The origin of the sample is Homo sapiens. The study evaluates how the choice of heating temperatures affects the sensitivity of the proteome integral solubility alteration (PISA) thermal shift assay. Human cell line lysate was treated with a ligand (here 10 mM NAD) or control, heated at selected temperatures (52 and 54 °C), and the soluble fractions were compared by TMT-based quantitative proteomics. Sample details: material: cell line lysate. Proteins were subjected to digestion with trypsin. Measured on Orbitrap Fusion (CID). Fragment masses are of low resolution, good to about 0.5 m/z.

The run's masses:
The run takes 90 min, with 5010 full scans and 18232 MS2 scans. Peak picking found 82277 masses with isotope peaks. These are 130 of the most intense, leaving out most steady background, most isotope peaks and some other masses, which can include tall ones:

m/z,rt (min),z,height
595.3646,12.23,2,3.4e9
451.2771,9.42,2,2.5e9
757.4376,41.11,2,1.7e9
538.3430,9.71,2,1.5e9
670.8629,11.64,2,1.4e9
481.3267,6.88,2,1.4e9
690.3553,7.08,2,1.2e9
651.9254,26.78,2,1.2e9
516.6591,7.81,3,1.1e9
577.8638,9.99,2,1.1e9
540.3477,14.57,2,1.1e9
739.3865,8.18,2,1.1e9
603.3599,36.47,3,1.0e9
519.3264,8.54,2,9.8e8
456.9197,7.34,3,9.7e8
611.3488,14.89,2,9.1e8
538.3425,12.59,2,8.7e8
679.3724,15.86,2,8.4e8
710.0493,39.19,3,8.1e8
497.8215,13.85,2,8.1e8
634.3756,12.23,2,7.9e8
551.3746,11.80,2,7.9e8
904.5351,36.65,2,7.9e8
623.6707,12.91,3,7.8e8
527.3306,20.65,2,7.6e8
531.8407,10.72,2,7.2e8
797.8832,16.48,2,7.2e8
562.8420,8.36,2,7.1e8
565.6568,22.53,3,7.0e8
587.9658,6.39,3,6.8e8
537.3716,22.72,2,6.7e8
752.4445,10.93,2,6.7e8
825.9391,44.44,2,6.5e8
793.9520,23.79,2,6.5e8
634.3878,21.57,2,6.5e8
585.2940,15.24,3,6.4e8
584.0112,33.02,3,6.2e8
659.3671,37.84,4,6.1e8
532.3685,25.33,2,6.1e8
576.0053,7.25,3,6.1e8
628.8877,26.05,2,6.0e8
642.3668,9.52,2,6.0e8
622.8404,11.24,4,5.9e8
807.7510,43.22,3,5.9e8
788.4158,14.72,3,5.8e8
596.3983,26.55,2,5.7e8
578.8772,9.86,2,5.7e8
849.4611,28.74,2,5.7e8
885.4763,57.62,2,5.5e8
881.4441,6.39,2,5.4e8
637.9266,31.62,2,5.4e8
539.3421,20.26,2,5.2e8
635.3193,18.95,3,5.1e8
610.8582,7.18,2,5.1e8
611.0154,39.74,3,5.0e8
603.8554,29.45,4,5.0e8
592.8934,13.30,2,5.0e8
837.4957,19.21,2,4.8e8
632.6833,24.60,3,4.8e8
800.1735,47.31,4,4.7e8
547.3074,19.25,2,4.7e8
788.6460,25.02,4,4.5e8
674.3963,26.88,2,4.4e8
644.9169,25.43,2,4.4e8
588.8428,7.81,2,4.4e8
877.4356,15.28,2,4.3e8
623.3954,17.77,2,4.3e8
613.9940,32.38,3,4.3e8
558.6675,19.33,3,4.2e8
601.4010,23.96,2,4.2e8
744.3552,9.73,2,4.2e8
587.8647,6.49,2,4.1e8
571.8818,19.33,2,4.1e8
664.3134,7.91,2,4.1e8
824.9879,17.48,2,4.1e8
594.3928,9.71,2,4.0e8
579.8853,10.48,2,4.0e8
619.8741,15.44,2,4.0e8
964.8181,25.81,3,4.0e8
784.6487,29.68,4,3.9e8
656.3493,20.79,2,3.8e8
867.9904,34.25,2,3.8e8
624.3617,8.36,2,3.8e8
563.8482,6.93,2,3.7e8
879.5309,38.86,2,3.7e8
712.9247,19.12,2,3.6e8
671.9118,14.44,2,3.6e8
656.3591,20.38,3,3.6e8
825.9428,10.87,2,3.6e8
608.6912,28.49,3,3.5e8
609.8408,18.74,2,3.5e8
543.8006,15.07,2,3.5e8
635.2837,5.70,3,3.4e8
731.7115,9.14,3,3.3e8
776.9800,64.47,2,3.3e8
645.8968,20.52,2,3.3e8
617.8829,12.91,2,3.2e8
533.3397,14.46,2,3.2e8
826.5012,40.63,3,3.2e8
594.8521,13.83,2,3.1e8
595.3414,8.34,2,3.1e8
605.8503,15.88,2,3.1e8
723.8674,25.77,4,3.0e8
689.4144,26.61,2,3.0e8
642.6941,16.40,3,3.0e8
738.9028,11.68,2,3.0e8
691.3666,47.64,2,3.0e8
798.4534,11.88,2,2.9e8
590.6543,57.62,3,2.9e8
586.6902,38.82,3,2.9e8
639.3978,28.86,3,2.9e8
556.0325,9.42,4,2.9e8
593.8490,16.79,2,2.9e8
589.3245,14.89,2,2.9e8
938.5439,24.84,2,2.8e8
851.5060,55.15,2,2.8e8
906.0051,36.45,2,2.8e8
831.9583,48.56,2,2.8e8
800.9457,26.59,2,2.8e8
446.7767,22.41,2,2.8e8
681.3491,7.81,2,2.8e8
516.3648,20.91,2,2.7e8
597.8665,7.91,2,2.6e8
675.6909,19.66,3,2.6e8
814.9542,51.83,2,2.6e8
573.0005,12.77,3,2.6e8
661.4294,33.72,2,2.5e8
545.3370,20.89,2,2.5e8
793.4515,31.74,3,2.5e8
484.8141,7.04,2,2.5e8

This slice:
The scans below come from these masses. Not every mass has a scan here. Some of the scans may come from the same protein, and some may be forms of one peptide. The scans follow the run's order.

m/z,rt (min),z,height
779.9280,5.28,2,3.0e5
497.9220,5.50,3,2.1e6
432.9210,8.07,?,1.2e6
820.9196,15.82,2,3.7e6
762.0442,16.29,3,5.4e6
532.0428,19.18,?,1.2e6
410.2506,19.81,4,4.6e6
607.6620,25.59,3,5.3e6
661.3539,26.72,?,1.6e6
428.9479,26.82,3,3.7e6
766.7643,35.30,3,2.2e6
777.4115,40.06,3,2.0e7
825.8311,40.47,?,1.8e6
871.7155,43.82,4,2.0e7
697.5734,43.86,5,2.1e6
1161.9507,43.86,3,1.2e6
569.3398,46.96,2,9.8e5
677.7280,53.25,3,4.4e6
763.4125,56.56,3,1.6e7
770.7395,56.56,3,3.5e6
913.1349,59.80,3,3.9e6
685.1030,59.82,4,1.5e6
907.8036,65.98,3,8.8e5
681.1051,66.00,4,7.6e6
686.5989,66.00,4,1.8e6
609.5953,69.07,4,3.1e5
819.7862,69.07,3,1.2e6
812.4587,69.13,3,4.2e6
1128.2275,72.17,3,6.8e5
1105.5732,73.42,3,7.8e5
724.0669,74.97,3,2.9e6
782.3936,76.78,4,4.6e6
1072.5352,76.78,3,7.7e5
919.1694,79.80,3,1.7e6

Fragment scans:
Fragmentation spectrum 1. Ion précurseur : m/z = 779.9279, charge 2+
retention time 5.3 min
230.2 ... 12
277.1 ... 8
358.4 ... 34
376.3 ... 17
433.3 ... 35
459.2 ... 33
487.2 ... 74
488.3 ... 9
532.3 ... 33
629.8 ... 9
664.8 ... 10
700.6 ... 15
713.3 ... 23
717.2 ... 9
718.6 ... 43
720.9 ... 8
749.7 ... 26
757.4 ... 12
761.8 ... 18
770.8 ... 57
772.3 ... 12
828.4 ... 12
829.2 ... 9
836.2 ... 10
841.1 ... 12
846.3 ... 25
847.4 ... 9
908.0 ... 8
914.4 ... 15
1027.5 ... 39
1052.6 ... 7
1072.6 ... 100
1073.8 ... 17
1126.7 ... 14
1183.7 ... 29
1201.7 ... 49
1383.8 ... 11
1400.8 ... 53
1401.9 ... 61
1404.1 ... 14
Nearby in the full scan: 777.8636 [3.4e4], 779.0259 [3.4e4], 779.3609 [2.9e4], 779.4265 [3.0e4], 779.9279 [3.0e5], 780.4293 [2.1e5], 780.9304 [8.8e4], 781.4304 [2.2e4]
Proposed peptides:
* [TMT6plex]-QEPEQGEVGK[TMT6plex] (confidence 99%)
Fragment assignments: y1 (376.3); y2 (433.3); y3 (532.3); y5 (718.6); y6 (846.3); y8 (1072.6); y9 (1201.7); b2 (487.2); b4 (713.3); b7 (1027.5); b8 (1126.7); b9 (1183.7); y6-H2O (828.4); a2 (459.2); b1 or y1-H2O (358.4); prec-H2O++ (770.8); b2 isotope (488.3); y6 isotope (847.4)

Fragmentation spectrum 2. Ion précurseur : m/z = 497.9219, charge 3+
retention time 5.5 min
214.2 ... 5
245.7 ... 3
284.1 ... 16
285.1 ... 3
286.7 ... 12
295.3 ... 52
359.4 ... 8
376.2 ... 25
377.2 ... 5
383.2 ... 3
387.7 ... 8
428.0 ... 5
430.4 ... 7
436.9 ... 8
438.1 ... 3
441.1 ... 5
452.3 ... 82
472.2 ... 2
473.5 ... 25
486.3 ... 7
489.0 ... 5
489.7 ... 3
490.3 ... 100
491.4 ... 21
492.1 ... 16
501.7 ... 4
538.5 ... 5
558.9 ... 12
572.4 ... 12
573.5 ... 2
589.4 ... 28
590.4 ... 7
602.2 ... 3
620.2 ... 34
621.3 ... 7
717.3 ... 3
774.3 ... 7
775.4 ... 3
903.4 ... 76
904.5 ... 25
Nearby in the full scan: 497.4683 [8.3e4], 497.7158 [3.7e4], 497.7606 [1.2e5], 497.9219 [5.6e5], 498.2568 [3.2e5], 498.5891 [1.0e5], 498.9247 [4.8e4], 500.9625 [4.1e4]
Proposed peptides:
* [TMT6plex]-DC[Carbamidomethyl]DPGEVNK[TMT6plex] (confidence 99%)
Fragment assignments: y1 (376.2); y2 (490.3); y2++ (245.7); y3 (589.4); y3++ (295.3); y6++ (436.9); b3 (620.2); b4 (717.3); b5 (774.3); b5++ (387.7); b6 (903.4); b6++ (452.3); b7++ (501.7); b8++ (558.9); y2-H2O (472.2); y3-NH3 (572.4); b3-H2O (602.2); prec-H2O+++ (492.1); y1 isotope (377.2); y2 isotope (491.4); y3-NH3 isotope (573.5); y3 isotope (590.4); b3 isotope (621.3); b6 isotope (904.5)

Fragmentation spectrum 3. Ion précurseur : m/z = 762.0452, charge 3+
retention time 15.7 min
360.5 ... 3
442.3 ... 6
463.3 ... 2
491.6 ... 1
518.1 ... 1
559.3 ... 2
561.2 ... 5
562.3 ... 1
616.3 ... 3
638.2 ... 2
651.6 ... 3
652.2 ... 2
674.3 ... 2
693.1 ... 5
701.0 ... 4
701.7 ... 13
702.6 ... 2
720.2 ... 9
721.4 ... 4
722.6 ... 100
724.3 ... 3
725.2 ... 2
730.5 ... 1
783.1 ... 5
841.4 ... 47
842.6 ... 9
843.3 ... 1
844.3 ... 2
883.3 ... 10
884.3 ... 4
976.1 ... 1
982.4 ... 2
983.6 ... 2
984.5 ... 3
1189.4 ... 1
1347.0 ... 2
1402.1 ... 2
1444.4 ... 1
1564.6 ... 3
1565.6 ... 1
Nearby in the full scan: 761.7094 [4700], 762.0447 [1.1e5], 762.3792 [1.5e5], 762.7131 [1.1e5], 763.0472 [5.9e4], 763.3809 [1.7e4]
Proposed peptides:
* [TMT6plex]-AGGGSGPQPPPGLVYPC[Carbamidomethyl]GAC[Carbamidomethyl]R (confidence 90%)
Fragment assignments: y6 (720.2); y6++ (360.5); y7 (883.3); y7++ (442.3); y8 (982.4); y13++ (722.6); b5 (559.3); b6 (616.3); b8 (841.4); b14++ (701.7); b15++ (783.1); b8 isotope (842.6); y7 isotope (884.3)

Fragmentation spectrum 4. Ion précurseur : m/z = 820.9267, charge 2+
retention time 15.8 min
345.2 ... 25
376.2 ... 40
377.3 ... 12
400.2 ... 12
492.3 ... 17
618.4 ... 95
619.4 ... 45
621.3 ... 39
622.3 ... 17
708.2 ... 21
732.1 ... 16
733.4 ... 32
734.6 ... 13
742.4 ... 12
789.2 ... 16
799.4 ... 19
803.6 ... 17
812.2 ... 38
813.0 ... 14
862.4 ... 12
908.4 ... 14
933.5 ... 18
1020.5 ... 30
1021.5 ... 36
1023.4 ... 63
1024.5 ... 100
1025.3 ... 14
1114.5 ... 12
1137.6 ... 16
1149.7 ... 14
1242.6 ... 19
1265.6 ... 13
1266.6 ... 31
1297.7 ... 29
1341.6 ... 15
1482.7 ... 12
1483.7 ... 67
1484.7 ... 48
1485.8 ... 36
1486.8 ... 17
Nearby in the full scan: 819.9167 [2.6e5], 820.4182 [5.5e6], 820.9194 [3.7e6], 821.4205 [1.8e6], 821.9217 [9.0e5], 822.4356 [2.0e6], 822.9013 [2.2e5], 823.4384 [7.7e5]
Proposed peptides:
* [TMT6plex]-DFESAEDLEK[TMT6plex] (confidence 99%)
Fragment assignments: y1 (376.2); y3 (618.4); y4 (733.4); y5 (862.4); y6 (933.5); y7 (1020.5); y8 (1149.7); b1 (345.2); b2 (492.3); b3 (621.3); b4 (708.2); b6 (908.4); b7 (1023.4); b9 (1265.6); prec-H2O++ (812.2); y1 isotope (377.3); y3 isotope (619.4); b3 isotope (622.3); y4 isotope (734.6)

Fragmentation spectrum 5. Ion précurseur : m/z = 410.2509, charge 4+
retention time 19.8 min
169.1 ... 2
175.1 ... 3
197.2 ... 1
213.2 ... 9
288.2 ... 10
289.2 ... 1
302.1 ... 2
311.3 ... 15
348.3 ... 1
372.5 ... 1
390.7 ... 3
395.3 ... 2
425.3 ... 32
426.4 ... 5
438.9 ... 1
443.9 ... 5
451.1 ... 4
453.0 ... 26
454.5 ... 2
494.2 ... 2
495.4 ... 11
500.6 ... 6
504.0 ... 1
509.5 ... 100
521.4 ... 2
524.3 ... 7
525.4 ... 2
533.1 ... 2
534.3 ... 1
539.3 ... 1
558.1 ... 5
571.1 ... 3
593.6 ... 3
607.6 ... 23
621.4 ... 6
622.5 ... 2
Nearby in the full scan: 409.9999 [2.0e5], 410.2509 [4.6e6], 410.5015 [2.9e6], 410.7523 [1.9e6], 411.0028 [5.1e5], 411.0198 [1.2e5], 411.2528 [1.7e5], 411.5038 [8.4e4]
Proposed peptides:
* [TMT6plex]-RFQGVSLPVHLR (confidence 99%)
Fragment assignments: y1 (175.1); y2 (288.2); y3 (425.3); y3++ (213.2); y4 (524.3); y5 (621.4); y5++ (311.3); b6++ (453.0); b7++ (509.5); b8++ (558.1); b9++ (607.6); b6-H2O++ (443.9); y3 isotope (426.4); y4 isotope (525.4); y5 isotope (622.5)

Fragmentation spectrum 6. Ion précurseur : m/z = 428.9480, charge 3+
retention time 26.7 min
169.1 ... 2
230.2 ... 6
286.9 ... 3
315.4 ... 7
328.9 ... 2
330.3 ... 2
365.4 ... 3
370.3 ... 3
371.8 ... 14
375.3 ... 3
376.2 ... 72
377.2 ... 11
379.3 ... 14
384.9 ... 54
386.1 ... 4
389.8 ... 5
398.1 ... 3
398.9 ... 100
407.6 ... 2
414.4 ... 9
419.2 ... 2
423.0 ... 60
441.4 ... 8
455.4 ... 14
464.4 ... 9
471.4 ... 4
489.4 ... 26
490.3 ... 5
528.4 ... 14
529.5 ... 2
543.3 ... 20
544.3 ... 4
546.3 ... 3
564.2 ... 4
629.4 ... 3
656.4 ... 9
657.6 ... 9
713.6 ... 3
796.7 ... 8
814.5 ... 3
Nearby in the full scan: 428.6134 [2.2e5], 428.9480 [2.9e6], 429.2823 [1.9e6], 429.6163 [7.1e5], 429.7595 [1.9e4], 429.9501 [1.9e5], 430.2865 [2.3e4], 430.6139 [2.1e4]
Proposed peptides:
* [TMT6plex]-ALELT[Dehydrated]GLK[TMT6plex] (confidence 85%)
* another sequence or form (confidence 15%)
Fragment assignments: y1 (376.2); y2 (489.4); y3 (546.3); y4 (629.4); y4++ (315.4); y5++ (371.8); b2 (414.4); b3 (543.3); b4 (656.4); b5++ (370.3); b6++ (398.9); b7++ (455.4); y2-H2O (471.4); y3-H2O (528.4); b6-H2O++ (389.8); prec-H2O+++ (423.0); y1 isotope (377.2); y2 isotope (490.3); y3-H2O isotope (529.5); b3 isotope (544.3)

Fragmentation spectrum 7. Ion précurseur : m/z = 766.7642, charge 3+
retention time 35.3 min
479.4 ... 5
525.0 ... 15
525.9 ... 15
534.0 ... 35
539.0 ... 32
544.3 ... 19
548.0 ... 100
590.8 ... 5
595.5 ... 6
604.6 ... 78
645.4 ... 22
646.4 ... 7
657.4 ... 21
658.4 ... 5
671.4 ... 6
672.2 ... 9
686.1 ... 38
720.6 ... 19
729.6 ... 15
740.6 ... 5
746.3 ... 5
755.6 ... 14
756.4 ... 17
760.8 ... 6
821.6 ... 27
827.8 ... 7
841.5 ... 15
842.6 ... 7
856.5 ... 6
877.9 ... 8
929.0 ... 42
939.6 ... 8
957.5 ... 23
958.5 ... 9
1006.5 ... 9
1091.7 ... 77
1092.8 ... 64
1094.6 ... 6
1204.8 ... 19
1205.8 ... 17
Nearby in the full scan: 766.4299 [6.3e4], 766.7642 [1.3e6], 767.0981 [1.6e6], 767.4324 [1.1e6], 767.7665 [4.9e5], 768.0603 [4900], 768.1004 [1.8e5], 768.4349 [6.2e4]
Proposed peptides:
* [TMT6plex]-SQVTPNTHIYSALINAAIR (confidence 99%)
Fragment assignments: y6 (657.4); y8 (841.5); y10 (1091.7); y11 (1204.8); y12++ (671.4); y15++ (827.8); b4 (645.4); b6 (856.5); b7 (957.5); b7++ (479.4); b8 (1094.6); b8++ (548.0); b9++ (604.6); b10++ (686.1); b11++ (729.6); b13++ (821.6); b17++ (1006.5); b7-H2O (939.6); b9-H2O++ (595.5); b11-H2O++ (720.6); y5 or b3 (544.3); b12-NH3++ or b12-H2O++ (756.4); prec-H2O+++ (760.8); b4 isotope (646.4); y6 isotope (658.4); y8 isotope (842.6); b7 isotope (958.5); y10 isotope (1092.8); y11 isotope (1205.8)

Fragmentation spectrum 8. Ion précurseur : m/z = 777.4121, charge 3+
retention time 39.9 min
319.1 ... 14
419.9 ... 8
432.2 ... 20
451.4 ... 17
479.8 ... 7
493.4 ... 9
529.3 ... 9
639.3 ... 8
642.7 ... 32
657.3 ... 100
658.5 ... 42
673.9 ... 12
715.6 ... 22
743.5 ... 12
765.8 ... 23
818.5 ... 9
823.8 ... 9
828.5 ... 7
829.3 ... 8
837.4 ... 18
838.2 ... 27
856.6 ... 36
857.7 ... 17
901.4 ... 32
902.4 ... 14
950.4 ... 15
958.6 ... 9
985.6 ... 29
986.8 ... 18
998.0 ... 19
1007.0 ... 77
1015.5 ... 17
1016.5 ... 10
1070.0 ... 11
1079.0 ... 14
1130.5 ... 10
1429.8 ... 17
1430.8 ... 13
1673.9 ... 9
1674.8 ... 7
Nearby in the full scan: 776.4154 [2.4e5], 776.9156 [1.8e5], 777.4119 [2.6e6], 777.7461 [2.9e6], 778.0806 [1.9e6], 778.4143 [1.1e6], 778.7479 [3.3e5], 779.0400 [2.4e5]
Proposed peptides:
* [TMT6plex]-EGIITIESQDGGPFPQLGSR (confidence 99%)
Fragment assignments: y3 (319.1); y4 (432.2); y6 (657.3); y8 (901.4); y8++ (451.4); y9 (958.6); y9++ (479.8); y10 (1015.5); y11 (1130.5); b3 (529.3); b5 (743.5); b6 (856.6); b7 (985.6); b7++ (493.4); b12 (1429.8); b12++ (715.6); b14 (1673.9); b14++ (837.4); b16++ (950.4); b17++ (1007.0); b19++ (1079.0); y6-H2O (639.3); b6 isotope (857.7); y8 isotope (902.4); y10 isotope (1016.5); b12 isotope (1430.8); b14 isotope (1674.8)

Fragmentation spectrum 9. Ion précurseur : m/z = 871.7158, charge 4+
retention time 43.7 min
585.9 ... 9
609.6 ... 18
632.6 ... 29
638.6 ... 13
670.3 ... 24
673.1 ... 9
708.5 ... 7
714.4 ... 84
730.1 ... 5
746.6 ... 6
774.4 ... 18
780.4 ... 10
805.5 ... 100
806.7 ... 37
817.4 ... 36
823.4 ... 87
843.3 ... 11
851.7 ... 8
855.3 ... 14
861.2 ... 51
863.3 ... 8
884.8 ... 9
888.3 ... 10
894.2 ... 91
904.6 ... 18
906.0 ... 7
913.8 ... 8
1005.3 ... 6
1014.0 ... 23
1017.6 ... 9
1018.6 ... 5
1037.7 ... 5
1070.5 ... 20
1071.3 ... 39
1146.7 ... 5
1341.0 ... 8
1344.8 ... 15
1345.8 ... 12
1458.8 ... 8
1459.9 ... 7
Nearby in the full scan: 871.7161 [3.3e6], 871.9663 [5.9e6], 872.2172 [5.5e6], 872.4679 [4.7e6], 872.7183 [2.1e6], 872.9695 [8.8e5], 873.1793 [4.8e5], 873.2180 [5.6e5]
Proposed peptides:
* [TMT6plex]-VTNNMQRPGFATHAASINPTELVPYGLSLR (confidence 90%)
Fragment assignments: y6 (708.5); y7 (805.5); y8 (904.6); y9 (1017.6); y10 (1146.7); y12 (1344.8); y12++ (673.1); y13 (1458.8); y13++ (730.1); b8++ (585.9); b15++ (913.8); b15+++ (609.6); b16+++ (638.6); b17++ (1014.0); b18++ (1070.5); b18+++ (714.4); b19+++ (746.6); b20+++ (780.4); b21+++ (823.4); b22+++ (861.2); b23+++ (894.2); y7 isotope (806.7); y9 isotope (1018.6); y12 isotope (1345.8); y13 isotope (1459.9)

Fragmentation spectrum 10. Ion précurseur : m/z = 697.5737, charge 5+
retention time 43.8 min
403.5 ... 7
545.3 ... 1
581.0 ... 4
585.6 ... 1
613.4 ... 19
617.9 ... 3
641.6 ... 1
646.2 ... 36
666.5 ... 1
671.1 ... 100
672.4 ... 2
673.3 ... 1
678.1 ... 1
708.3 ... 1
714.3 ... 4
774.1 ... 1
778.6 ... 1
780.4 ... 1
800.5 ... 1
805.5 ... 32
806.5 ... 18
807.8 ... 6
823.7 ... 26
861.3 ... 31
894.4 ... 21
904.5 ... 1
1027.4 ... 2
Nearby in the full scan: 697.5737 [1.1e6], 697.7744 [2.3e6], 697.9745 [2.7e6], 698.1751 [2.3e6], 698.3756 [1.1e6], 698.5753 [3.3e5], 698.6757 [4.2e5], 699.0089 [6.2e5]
Proposed peptides:
* [TMT6plex]-VTNNMQRPGFATHAASINPTELVPYGLSLR (confidence 90%)
Fragment assignments: y7 (805.5); y7++ (403.5); y7 isotope (806.5)

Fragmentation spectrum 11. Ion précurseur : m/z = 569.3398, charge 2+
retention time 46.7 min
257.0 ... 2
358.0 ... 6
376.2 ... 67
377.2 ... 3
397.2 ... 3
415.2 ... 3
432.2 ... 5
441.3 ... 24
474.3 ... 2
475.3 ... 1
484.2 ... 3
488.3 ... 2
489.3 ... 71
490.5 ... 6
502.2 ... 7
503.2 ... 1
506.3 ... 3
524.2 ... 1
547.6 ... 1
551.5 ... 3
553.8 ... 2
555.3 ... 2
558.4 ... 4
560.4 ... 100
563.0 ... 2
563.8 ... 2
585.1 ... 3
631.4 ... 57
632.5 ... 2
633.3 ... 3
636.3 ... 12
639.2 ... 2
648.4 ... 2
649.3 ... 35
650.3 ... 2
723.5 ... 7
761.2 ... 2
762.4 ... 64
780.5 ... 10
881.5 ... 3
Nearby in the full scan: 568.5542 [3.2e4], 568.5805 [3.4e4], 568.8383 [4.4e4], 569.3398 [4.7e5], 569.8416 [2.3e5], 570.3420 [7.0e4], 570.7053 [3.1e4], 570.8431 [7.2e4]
Proposed peptides:
* SVLDSFLK[TMT6plex] (confidence 95%)
Fragment assignments: y1 (376.2); y2 (489.3); y3 (636.3); y4 (723.5); b4 (415.2); b5 (502.2); b6 (649.3); b7 (762.4); b4-H2O (397.2); b5-H2O (484.2); b6-H2O (631.4); prec-H2O++ (560.4); y1 isotope (377.2); b5 isotope (503.2); b6-H2O isotope (632.5); b6 isotope (650.3)

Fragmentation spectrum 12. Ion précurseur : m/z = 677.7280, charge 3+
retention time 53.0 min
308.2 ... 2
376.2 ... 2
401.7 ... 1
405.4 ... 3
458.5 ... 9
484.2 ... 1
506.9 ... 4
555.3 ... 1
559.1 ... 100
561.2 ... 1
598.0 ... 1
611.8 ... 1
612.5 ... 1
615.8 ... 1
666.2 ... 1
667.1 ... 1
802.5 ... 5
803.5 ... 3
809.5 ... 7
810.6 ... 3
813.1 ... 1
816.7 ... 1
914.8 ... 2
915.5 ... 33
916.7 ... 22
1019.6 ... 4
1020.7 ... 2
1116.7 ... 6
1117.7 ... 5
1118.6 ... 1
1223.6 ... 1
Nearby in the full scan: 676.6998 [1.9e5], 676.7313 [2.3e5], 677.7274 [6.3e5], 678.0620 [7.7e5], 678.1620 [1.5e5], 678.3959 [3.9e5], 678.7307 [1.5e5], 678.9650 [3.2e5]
Proposed peptides:
* [TMT6plex]-ETVENLPPLPLDPVLR (confidence 90%)
Fragment assignments: y7 (809.5); y7++ (405.4); y9 (1019.6); y10 (1116.7); y10++ (559.1); b5 (802.5); b6 (915.5); b6++ (458.5); b7++ (506.9); b5 isotope (803.5); y7 isotope (810.6); b6 isotope (916.7); y9 isotope (1020.7); y10 isotope (1117.7)

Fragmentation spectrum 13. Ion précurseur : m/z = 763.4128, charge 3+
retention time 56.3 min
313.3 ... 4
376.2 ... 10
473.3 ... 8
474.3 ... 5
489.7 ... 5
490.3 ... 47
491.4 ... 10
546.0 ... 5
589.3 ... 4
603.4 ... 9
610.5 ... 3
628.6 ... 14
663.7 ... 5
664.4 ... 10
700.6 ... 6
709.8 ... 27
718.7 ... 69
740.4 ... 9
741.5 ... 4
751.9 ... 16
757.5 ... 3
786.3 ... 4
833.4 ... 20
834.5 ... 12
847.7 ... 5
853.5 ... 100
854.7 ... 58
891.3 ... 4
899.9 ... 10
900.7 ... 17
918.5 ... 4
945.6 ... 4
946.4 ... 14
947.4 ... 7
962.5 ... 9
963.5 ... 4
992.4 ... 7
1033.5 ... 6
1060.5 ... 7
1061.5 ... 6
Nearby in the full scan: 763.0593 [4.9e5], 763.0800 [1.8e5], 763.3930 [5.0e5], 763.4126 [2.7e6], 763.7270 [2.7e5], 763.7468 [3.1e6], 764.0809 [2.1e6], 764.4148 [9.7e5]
Proposed peptides:
* [TMT6plex]-YFSLIPTGFADEDINK[TMT6plex] (confidence 99%)
Fragment assignments: y1 (376.2); y2 (490.3); y3 (603.4); y6 (962.5); y7 (1033.5); y11++ (718.7); b4 (740.4); b5 (853.5); b9++ (628.6); b14++ (899.9); y2-NH3 (473.3); b8-H2O++ (546.0); prec-H2O+++ (757.5); y2 isotope (491.4); b4 isotope (741.5); b5 isotope (854.7); y6 isotope (963.5)

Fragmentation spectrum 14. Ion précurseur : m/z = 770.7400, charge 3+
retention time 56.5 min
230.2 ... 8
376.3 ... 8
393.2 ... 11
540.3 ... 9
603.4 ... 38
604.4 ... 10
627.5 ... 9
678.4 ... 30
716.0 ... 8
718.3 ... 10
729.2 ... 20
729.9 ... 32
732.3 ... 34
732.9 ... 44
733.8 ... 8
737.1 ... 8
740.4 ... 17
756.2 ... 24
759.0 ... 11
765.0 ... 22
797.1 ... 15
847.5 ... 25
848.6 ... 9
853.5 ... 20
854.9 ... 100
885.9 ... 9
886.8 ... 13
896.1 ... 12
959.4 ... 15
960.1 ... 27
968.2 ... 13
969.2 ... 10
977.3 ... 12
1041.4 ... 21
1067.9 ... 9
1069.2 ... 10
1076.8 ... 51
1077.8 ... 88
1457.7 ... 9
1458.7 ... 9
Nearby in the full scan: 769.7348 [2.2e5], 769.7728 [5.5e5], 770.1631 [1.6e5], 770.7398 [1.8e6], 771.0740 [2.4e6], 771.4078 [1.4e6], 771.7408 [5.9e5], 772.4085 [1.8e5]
Compared with scan 13, the neutral mass is about 21.98 Da heavier. Recurring here: scan 13's b4, b5, y1 and y3.
Proposed peptides:
* [TMT6plex]-YFSLIPTGFADEDINK[TMT6plex] with a sodium ion in place of a proton (+21.982 Da); the site is not settled (confidence 90%)
Fragment assignments: y1 (376.3); y3 (603.4); y4 (718.3); y5 (847.5); y11 (1457.7); y11++ (729.2); y14++ (885.9); b1 (393.2); b2 (540.3); b4 (740.4); b5 (853.5); b11++ (732.3); b12++ (797.1); b13++ (854.9); b15++ (968.2); y15++ or b15-H2O++ (959.4); prec-H2O+++ (765.0); y3 isotope (604.4); y5 isotope (848.6); y11 isotope (1458.7)

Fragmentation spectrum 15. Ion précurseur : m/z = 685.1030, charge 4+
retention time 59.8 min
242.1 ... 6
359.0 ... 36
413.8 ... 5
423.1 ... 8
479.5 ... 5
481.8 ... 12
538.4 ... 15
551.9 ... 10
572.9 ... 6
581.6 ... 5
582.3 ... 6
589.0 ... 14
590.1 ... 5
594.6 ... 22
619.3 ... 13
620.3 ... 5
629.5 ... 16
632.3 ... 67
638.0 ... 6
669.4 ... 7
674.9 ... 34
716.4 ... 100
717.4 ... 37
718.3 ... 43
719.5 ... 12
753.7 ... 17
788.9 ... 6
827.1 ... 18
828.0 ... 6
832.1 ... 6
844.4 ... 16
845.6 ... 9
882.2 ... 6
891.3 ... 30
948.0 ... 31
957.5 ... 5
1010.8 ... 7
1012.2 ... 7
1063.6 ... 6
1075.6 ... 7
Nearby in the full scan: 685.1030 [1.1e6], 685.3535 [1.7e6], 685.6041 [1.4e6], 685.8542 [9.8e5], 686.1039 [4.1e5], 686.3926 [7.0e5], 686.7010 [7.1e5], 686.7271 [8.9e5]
Proposed peptides:
* [TMT6plex]-LSC[Carbamidomethyl]QPM[Oxidation]LSLDDFQLQPPVTFR (confidence 90%)
Fragment assignments: y3 (423.1); y5 (619.3); y6 (716.4); y6++ (359.0); y7 (844.4); y8 (957.5); y8++ (479.5); y13++ (788.9); y14++ (832.1); b4 (718.3); b6++ (481.8); b7 (1075.6); b7++ (538.4); b11++ (753.7); b12++ (827.1); b13++ (891.3); y5 isotope (620.3); y6 isotope (717.4); b4 isotope (719.5); y7 isotope (845.6)

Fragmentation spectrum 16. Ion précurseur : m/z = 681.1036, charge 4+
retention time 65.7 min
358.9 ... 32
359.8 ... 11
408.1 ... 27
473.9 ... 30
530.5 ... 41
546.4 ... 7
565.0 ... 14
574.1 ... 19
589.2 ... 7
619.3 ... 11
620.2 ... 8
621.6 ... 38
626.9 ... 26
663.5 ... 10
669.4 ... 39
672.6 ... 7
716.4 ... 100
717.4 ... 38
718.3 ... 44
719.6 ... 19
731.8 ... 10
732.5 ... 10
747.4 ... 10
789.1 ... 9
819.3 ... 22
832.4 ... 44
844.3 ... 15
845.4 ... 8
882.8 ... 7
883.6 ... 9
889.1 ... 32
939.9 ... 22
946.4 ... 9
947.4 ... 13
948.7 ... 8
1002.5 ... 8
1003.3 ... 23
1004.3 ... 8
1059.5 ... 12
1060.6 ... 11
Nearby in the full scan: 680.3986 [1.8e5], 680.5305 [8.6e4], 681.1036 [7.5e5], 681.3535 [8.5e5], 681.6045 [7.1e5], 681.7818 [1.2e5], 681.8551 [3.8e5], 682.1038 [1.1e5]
Against scan 15, this peptide measures about 16.00 Da lighter. Shared peaks include that scan's b4, y5, y6, y6++, y7 and y14++. Moved by the same mass, divided by the ion's charge: scan 15's b6++ to 473.9, b7 to 1059.5, b12++ to 819.3.
Proposed peptides:
* [TMT6plex]-LSC[Carbamidomethyl]QPMLSLDDFQLQPPVTFR (confidence 90%)
Fragment assignments: y5 (619.3); y6 (716.4); y6++ (358.9); y7 (844.3); y12++ (731.8); y14++ (832.4); y17++ (1002.5); b4 (718.3); b6 (946.4); b6++ (473.9); b7 (1059.5); b12++ (819.3); b13++ (882.8); b14++ (939.9); b15++ (1003.3); y6 isotope (717.4); y7 isotope (845.4)

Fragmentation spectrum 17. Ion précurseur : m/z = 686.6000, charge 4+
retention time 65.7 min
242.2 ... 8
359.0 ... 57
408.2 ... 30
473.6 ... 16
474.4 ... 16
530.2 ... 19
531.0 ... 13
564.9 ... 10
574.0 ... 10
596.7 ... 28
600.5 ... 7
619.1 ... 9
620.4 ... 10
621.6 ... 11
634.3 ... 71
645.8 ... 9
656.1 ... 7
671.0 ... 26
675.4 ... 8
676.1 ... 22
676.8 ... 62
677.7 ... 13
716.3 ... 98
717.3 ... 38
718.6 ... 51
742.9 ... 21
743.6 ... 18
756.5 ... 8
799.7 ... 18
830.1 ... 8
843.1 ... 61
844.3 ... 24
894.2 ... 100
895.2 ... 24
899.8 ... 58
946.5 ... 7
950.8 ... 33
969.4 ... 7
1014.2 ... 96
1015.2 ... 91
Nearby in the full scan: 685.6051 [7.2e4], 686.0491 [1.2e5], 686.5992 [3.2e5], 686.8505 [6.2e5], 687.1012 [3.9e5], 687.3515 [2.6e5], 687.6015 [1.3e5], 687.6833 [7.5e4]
Proposed peptides:
* [TMT6plex]-LSC[Carbamidomethyl]QPMLSLDDFQLQPPVTFR with a sodium ion in place of a proton (+21.982 Da); the site is not settled (confidence 40%)
* another sequence or form (confidence 60%)
Fragment assignments: y5 (619.1); y6 (716.3); y6++ (359.0); y12++ (742.9); y13++ (799.7); y14++ (843.1); y15++ (899.8); b5++ (408.2); b6 (946.5); b11++ (756.5); b12++ (830.1); b13++ (894.2); b14++ (950.8); y6 isotope (717.3)

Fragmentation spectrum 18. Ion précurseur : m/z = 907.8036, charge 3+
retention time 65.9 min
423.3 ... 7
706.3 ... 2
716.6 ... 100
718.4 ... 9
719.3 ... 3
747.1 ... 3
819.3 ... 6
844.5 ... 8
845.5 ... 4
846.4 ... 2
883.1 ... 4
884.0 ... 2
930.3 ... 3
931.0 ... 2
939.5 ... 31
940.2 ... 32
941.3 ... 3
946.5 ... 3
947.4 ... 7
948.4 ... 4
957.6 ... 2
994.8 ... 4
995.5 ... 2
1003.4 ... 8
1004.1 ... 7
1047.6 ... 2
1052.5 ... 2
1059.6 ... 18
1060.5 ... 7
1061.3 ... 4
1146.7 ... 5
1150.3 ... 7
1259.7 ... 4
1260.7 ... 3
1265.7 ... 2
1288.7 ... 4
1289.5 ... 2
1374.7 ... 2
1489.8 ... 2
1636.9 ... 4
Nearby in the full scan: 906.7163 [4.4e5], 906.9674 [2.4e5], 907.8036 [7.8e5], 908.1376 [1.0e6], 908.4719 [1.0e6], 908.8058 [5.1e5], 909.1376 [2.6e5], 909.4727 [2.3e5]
Same neutral mass as scan 16, at another charge and at about the same time. The peaks in common include scan 16's b4, b6, b7, b13++, b14++, b15++, y6 and y7.
Proposed peptides:
* [TMT6plex]-LSC[Carbamidomethyl]QPMLSLDDFQLQPPVTFR (confidence 99%)
Fragment assignments: y3 (423.3); y6 (716.6); y7 (844.5); y8 (957.6); b4 (718.4); b6 (946.5); b7 (1059.6); b9 (1259.7); b10 (1374.7); b11 (1489.8); b12 (1636.9); b13++ (883.1); b14++ (939.5); b15++ (1003.4); b18++ (1150.3); b4 isotope (719.3); y7 isotope (845.5); b7 isotope (1060.5); b9 isotope (1260.7)

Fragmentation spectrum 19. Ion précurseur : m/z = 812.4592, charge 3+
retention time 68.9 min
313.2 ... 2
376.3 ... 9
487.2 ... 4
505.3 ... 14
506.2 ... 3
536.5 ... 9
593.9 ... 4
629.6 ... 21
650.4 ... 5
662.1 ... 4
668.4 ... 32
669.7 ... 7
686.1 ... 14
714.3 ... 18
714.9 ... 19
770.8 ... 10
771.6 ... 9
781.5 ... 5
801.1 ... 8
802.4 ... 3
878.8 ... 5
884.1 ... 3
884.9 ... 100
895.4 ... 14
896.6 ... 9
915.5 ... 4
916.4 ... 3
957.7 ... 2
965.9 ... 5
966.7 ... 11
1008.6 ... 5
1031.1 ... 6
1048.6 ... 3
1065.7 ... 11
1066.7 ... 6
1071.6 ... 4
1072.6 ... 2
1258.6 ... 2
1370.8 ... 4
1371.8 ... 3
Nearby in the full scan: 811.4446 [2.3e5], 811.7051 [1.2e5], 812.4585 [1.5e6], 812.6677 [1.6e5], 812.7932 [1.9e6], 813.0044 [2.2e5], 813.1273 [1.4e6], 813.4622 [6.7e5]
Proposed peptides:
* [TMT6plex]-GTDLWLGVDALGLNIYEK[TMT6plex] (confidence 99%)
Fragment assignments: y1 (376.3); y2 (505.3); y3 (668.4); y4 (781.5); y5 (895.4); y6 (1008.6); y7 (1065.7); b5 (802.4); b6 (915.5); b8 (1071.6); b8++ (536.5); b9++ (593.9); b10++ (629.6); b11 (1370.8); b11++ (686.1); b12++ (714.3); b13++ (770.8); b15++ (884.9); y3-H2O (650.4); y7-NH3 (1048.6); y2 isotope (506.2); y5 isotope (896.6); y7 isotope (1066.7); b8 isotope (1072.6); b11 isotope (1371.8)

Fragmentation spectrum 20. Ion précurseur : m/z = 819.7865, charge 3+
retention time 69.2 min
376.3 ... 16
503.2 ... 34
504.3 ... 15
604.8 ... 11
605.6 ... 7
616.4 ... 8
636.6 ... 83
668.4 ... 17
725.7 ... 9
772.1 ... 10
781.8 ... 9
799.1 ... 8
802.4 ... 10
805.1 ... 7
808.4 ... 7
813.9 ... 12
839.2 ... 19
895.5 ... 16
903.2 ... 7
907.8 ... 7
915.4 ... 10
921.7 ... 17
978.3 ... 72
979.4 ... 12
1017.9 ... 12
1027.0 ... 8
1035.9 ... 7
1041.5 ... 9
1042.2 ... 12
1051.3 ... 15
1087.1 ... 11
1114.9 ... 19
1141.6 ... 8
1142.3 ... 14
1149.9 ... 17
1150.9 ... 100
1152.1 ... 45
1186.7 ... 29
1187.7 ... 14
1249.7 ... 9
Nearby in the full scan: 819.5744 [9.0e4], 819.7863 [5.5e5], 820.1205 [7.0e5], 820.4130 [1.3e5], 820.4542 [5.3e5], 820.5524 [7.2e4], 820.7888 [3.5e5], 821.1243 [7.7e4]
Proposed peptides: no peptide assigned

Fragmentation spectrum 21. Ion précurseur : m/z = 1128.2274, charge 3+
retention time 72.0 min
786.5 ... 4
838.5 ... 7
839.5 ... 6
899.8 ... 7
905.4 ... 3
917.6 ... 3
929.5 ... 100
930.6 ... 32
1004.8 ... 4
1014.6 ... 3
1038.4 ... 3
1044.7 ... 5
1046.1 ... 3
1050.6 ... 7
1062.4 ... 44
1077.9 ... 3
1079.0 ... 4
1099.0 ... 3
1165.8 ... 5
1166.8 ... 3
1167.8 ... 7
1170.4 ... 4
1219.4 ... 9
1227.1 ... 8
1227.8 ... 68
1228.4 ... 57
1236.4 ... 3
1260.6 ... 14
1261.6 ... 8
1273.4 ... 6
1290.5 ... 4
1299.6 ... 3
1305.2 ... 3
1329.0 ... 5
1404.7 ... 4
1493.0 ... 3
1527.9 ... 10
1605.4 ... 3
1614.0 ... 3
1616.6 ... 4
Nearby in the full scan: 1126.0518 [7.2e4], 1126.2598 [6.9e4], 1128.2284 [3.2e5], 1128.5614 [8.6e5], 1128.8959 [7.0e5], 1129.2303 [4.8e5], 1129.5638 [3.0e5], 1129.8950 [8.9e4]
Proposed peptides:
* [TMT6plex]-VSFFQPDDEVVGILPLDSEDPGLC[Carbamidomethyl]EVVR and a sodium ion in place of a proton (+21.982 Da), position not fixed by the fragments (confidence 40%)
* another sequence or form (confidence 60%)
Fragment assignments: y8 (929.5); y9 (1044.7); y11 (1260.6); y23++ (1273.4); y27++ (1527.9); b5 (838.5); b7 (1050.6); b14++ (899.8); b16++ (1004.8); b17++ (1062.4); b20++ (1227.8); b6-H2O (917.6); b9-NH3 (1299.6); y8 isotope (930.6); y11 isotope (1261.6)

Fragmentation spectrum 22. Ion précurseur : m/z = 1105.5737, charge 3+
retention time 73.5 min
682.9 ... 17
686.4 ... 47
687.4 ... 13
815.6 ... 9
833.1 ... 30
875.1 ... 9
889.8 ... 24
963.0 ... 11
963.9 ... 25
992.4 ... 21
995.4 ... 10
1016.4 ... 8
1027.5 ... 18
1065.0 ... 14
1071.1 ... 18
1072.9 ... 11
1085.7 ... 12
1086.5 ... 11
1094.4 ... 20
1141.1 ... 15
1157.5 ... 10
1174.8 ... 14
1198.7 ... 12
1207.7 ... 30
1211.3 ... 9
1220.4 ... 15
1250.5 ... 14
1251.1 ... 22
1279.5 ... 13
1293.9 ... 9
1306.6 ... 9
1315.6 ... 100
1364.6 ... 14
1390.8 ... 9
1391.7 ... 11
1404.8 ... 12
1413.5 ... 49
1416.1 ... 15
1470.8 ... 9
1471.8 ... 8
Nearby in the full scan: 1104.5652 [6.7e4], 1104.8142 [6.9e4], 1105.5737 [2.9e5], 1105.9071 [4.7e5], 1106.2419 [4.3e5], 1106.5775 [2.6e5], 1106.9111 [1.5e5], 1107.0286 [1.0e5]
Proposed peptides:
* [TMT6plex]-VHNESILDQVWNIFSEASNSEPVNK[TMT6plex] (confidence 90%)
Fragment assignments: y4 (686.4); y5 (815.6); y7 (1016.4); y9 (1174.8); y11 (1390.8); b10 (1364.6); b10++ (682.9); b12++ (833.1); b13++ (889.8); b14++ (963.0); b16++ (1071.1); b20++ (1250.5); b21++ (1315.6); b23++ (1413.5); y9-NH3 (1157.5); b18-H2O++ (1141.1); y4 isotope (687.4)

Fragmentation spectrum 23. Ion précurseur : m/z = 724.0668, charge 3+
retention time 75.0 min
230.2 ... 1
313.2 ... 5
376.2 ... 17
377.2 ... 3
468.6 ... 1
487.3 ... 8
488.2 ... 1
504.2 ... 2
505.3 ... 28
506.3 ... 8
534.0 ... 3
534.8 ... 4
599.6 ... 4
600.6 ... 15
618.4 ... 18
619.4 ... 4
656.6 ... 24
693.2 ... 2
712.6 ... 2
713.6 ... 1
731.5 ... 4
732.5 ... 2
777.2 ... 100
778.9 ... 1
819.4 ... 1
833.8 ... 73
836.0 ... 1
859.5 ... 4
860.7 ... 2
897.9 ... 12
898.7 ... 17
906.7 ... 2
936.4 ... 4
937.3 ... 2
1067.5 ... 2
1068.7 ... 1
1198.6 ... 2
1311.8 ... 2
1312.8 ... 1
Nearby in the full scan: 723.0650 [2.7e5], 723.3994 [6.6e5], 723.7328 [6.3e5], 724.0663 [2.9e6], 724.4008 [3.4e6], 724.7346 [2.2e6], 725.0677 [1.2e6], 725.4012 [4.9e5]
Proposed peptides:
* [TMT6plex]-MNAFSGVMMLQLLEK[TMT6plex] (confidence 99%)
Fragment assignments: y1 (376.2); y2 (505.3); y3 (618.4); y4 (731.5); y5 (859.5); b4 (693.2); b7 (936.4); b8 (1067.5); b9++ (599.6); b10++ (656.6); b12++ (777.2); b13++ (833.8); b14++ (897.9); y2-H2O (487.3); y1 isotope (377.2); y2-H2O isotope (488.2); y2 isotope (506.3); y3 isotope (619.4); y4 isotope (732.5); y5 isotope (860.7); b7 isotope (937.3); b8 isotope (1068.7)

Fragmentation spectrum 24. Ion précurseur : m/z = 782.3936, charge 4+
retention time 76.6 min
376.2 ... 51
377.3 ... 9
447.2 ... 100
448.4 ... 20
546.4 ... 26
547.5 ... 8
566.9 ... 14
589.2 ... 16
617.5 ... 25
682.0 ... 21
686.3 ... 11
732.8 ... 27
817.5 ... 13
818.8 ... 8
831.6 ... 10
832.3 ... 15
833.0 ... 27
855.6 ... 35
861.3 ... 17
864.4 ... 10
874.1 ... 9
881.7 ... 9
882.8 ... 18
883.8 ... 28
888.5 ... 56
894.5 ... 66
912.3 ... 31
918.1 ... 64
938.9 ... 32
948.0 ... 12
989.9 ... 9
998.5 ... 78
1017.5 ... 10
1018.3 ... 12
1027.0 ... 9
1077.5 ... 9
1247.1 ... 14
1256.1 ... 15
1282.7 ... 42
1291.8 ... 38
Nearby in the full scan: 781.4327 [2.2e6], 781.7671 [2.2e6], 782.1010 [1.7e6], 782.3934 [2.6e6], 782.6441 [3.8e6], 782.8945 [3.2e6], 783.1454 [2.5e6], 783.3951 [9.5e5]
Proposed peptides:
* FDPTQFQDC[Carbamidomethyl]IIQGLTETGTDLEAVAK[TMT6plex] (confidence 90%)
Fragment assignments: y1 (376.2); y2 (447.2); y3 (546.4); y9++ (566.9); y11++ (682.0); y12++ (732.8); y14++ (817.5); y15++ (881.7); b5 (589.2); b7 (864.4); b14++ (832.3); b15++ (882.8); b15-H2O++ (874.1); b18-H2O++ (1017.5); y4 or y10++ (617.5); y1 isotope (377.3); y2 isotope (448.4); y3 isotope (547.5)

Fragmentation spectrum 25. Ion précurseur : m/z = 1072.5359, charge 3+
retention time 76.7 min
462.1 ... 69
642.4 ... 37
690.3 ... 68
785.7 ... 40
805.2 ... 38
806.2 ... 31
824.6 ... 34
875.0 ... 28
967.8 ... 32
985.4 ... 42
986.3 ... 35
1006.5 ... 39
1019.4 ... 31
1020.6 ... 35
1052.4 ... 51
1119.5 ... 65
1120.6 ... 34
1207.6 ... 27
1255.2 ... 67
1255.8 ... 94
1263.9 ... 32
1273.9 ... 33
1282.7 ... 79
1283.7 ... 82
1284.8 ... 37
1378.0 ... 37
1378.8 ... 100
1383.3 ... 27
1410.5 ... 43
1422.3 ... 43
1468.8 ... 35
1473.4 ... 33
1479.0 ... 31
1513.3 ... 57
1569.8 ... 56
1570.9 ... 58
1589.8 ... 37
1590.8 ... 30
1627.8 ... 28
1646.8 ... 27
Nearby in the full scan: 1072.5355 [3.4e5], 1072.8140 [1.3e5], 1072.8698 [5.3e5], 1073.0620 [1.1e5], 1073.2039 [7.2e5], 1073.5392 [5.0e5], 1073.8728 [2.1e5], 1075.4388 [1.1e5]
Proposed peptides:
* [TMT6plex]-VDPNGFFLYWTGPNMEVDTLDISSIR (confidence 90%)
Fragment assignments: y4 (462.1); y6 (690.3); y9 (1019.4); y12 (1378.8); y14 (1589.8); y15 (1646.8); y17++ (967.8); b7 (1006.5); b8 (1119.5); b9 (1282.7); b10 (1468.8); b11 (1569.8); b15++ (985.4); b20++ (1263.9); b22++ (1378.0); b8 isotope (1120.6); b11 isotope (1570.9); y14 isotope (1590.8)

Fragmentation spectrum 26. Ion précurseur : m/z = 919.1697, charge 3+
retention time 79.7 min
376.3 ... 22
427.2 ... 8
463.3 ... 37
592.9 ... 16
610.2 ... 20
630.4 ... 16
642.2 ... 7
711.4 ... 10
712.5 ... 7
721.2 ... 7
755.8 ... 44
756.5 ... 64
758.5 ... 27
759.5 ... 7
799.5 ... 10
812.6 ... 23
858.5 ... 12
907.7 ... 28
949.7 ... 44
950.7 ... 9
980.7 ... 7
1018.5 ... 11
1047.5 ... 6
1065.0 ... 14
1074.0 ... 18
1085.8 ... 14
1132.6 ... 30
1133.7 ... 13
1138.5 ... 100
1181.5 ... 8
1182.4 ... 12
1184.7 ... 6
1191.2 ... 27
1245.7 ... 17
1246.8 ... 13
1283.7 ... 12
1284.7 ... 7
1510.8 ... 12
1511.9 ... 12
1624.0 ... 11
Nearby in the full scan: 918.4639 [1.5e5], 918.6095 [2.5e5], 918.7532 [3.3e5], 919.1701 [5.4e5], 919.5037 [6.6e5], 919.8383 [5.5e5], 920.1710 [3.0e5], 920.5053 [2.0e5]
Proposed peptides:
* [TMT6plex]-MVAVQPTEVVNILNC[Carbamidomethyl]FTFSK[TMT6plex] (confidence 99%)
Fragment assignments: y1 (376.3); y2 (463.3); y3 (610.2); y4 (711.4); y5 (858.5); y6 (1018.5); y7 (1132.6); y8 (1245.7); b4 (630.4); b5 (758.5); b9 (1184.7); b9++ (592.9); b10 (1283.7); b10++ (642.2); b12 (1510.8); b12++ (755.8); b13 (1624.0); b13++ (812.6); b15++ (949.7); b17++ (1074.0); b18-H2O++ (1138.5); b19-H2O++ (1181.5); b5 isotope (759.5); y7 isotope (1133.7); y8 isotope (1246.8); b10 isotope (1284.7); b12 isotope (1511.9)

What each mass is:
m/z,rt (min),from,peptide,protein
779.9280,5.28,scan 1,[TMT6plex]-QEPEQGEVGK[TMT6plex],SLC38A10
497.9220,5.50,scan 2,[TMT6plex]-DC[Carbamidomethyl]DPGEVNK[TMT6plex],MRPL39
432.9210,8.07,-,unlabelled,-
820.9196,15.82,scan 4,[TMT6plex]-DFESAEDLEK[TMT6plex],NCL
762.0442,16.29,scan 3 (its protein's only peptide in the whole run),[TMT6plex]-AGGGSGPQPPPGLVYPC[Carbamidomethyl]GAC[Carbamidomethyl]R,PYGO2 (rests on one peptide)
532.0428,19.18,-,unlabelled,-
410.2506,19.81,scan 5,[TMT6plex]-RFQGVSLPVHLR,MRPL39
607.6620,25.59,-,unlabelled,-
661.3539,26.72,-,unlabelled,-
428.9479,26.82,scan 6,[TMT6plex]-ALELT[Dehydrated]GLK[TMT6plex],NCL
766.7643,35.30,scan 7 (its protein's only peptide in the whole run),[TMT6plex]-SQVTPNTHIYSALINAAIR,PTCD1 (rests on one peptide)
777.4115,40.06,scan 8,[TMT6plex]-EGIITIESQDGGPFPQLGSR,ITGB4
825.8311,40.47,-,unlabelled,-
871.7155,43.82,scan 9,[TMT6plex]-VTNNMQRPGFATHAASINPTELVPYGLSLR,ITGB4
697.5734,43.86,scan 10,[TMT6plex]-VTNNMQRPGFATHAASINPTELVPYGLSLR,ITGB4
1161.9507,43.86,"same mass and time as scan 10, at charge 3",[TMT6plex]-VTNNMQRPGFATHAASINPTELVPYGLSLR,ITGB4
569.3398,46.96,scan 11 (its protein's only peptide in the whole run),SVLDSFLK[TMT6plex],SPG11 (rests on one peptide)
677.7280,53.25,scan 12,[TMT6plex]-ETVENLPPLPLDPVLR,SLC38A10
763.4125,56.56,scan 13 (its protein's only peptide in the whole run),[TMT6plex]-YFSLIPTGFADEDINK[TMT6plex],ETNK1 (rests on one peptide)
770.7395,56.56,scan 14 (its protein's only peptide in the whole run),[TMT6plex]-YFSLIPTGFADEDINK[TMT6plex] with a sodium ion in place of a proton (+21.982 Da); the site is not settled,ETNK1 (rests on one peptide)
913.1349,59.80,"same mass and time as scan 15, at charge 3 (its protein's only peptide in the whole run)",[TMT6plex]-LSC[Carbamidomethyl]QPM[Oxidation]LSLDDFQLQPPVTFR,NPM3 (rests on one peptide)
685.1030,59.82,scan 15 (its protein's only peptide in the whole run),[TMT6plex]-LSC[Carbamidomethyl]QPM[Oxidation]LSLDDFQLQPPVTFR,NPM3 (rests on one peptide)
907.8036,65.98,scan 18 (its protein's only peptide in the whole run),[TMT6plex]-LSC[Carbamidomethyl]QPMLSLDDFQLQPPVTFR,NPM3 (rests on one peptide)
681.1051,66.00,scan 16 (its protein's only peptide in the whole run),[TMT6plex]-LSC[Carbamidomethyl]QPMLSLDDFQLQPPVTFR,NPM3 (rests on one peptide)
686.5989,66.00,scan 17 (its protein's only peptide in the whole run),"[TMT6plex]-LSC[Carbamidomethyl]QPMLSLDDFQLQPPVTFR, carrying a sodium ion in place of a proton (+21.982 Da) at an undetermined site (only a guess)","NPM3, if the peptide is right (rests on one peptide)"
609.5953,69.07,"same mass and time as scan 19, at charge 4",[TMT6plex]-GTDLWLGVDALGLNIYEK[TMT6plex],EZR
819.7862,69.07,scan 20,unlabelled,-
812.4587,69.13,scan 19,[TMT6plex]-GTDLWLGVDALGLNIYEK[TMT6plex],EZR
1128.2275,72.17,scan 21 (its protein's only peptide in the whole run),"[TMT6plex]-VSFFQPDDEVVGILPLDSEDPGLC[Carbamidomethyl]EVVR plus a sodium ion in place of a proton (+21.982 Da), site not determined (only a guess)","CRYZL1, if the peptide is right (rests on one peptide)"
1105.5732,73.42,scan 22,[TMT6plex]-VHNESILDQVWNIFSEASNSEPVNK[TMT6plex],LYAR
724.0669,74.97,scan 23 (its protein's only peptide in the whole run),[TMT6plex]-MNAFSGVMMLQLLEK[TMT6plex],ECHDC1 (rests on one peptide)
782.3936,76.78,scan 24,FDPTQFQDC[Carbamidomethyl]IIQGLTETGTDLEAVAK[TMT6plex],BZW1
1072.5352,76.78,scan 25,[TMT6plex]-VDPNGFFLYWTGPNMEVDTLDISSIR,PLCB3
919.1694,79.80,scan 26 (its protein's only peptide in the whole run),[TMT6plex]-MVAVQPTEVVNILNC[Carbamidomethyl]FTFSK[TMT6plex],PROSER1 (rests on one peptide)

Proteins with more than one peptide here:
- Scans 1 and 12: 2 peptides of Solute carrier family 38 member 10 (SLC38A10, Q9HBR0). These scans cover residues 550-559 and 771-786 of its 1119 residues.
- Scans 2 and 5: 2 peptides of Large ribosomal subunit protein mL39 (MRPL39, Q9NYK5). These scans cover residues 132-140 and 296-307 of its 338 residues.
- Scans 4 and 6: 2 peptides of Nucleolin (NCL, P19338). These scans cover residues 353-370 of its 710 residues.
- Scans 8, 9 and 10: 2 peptides of Integrin beta-4 (ITGB4, P16144). These scans cover residues 794-823 and 1729-1748 of its 1822 residues.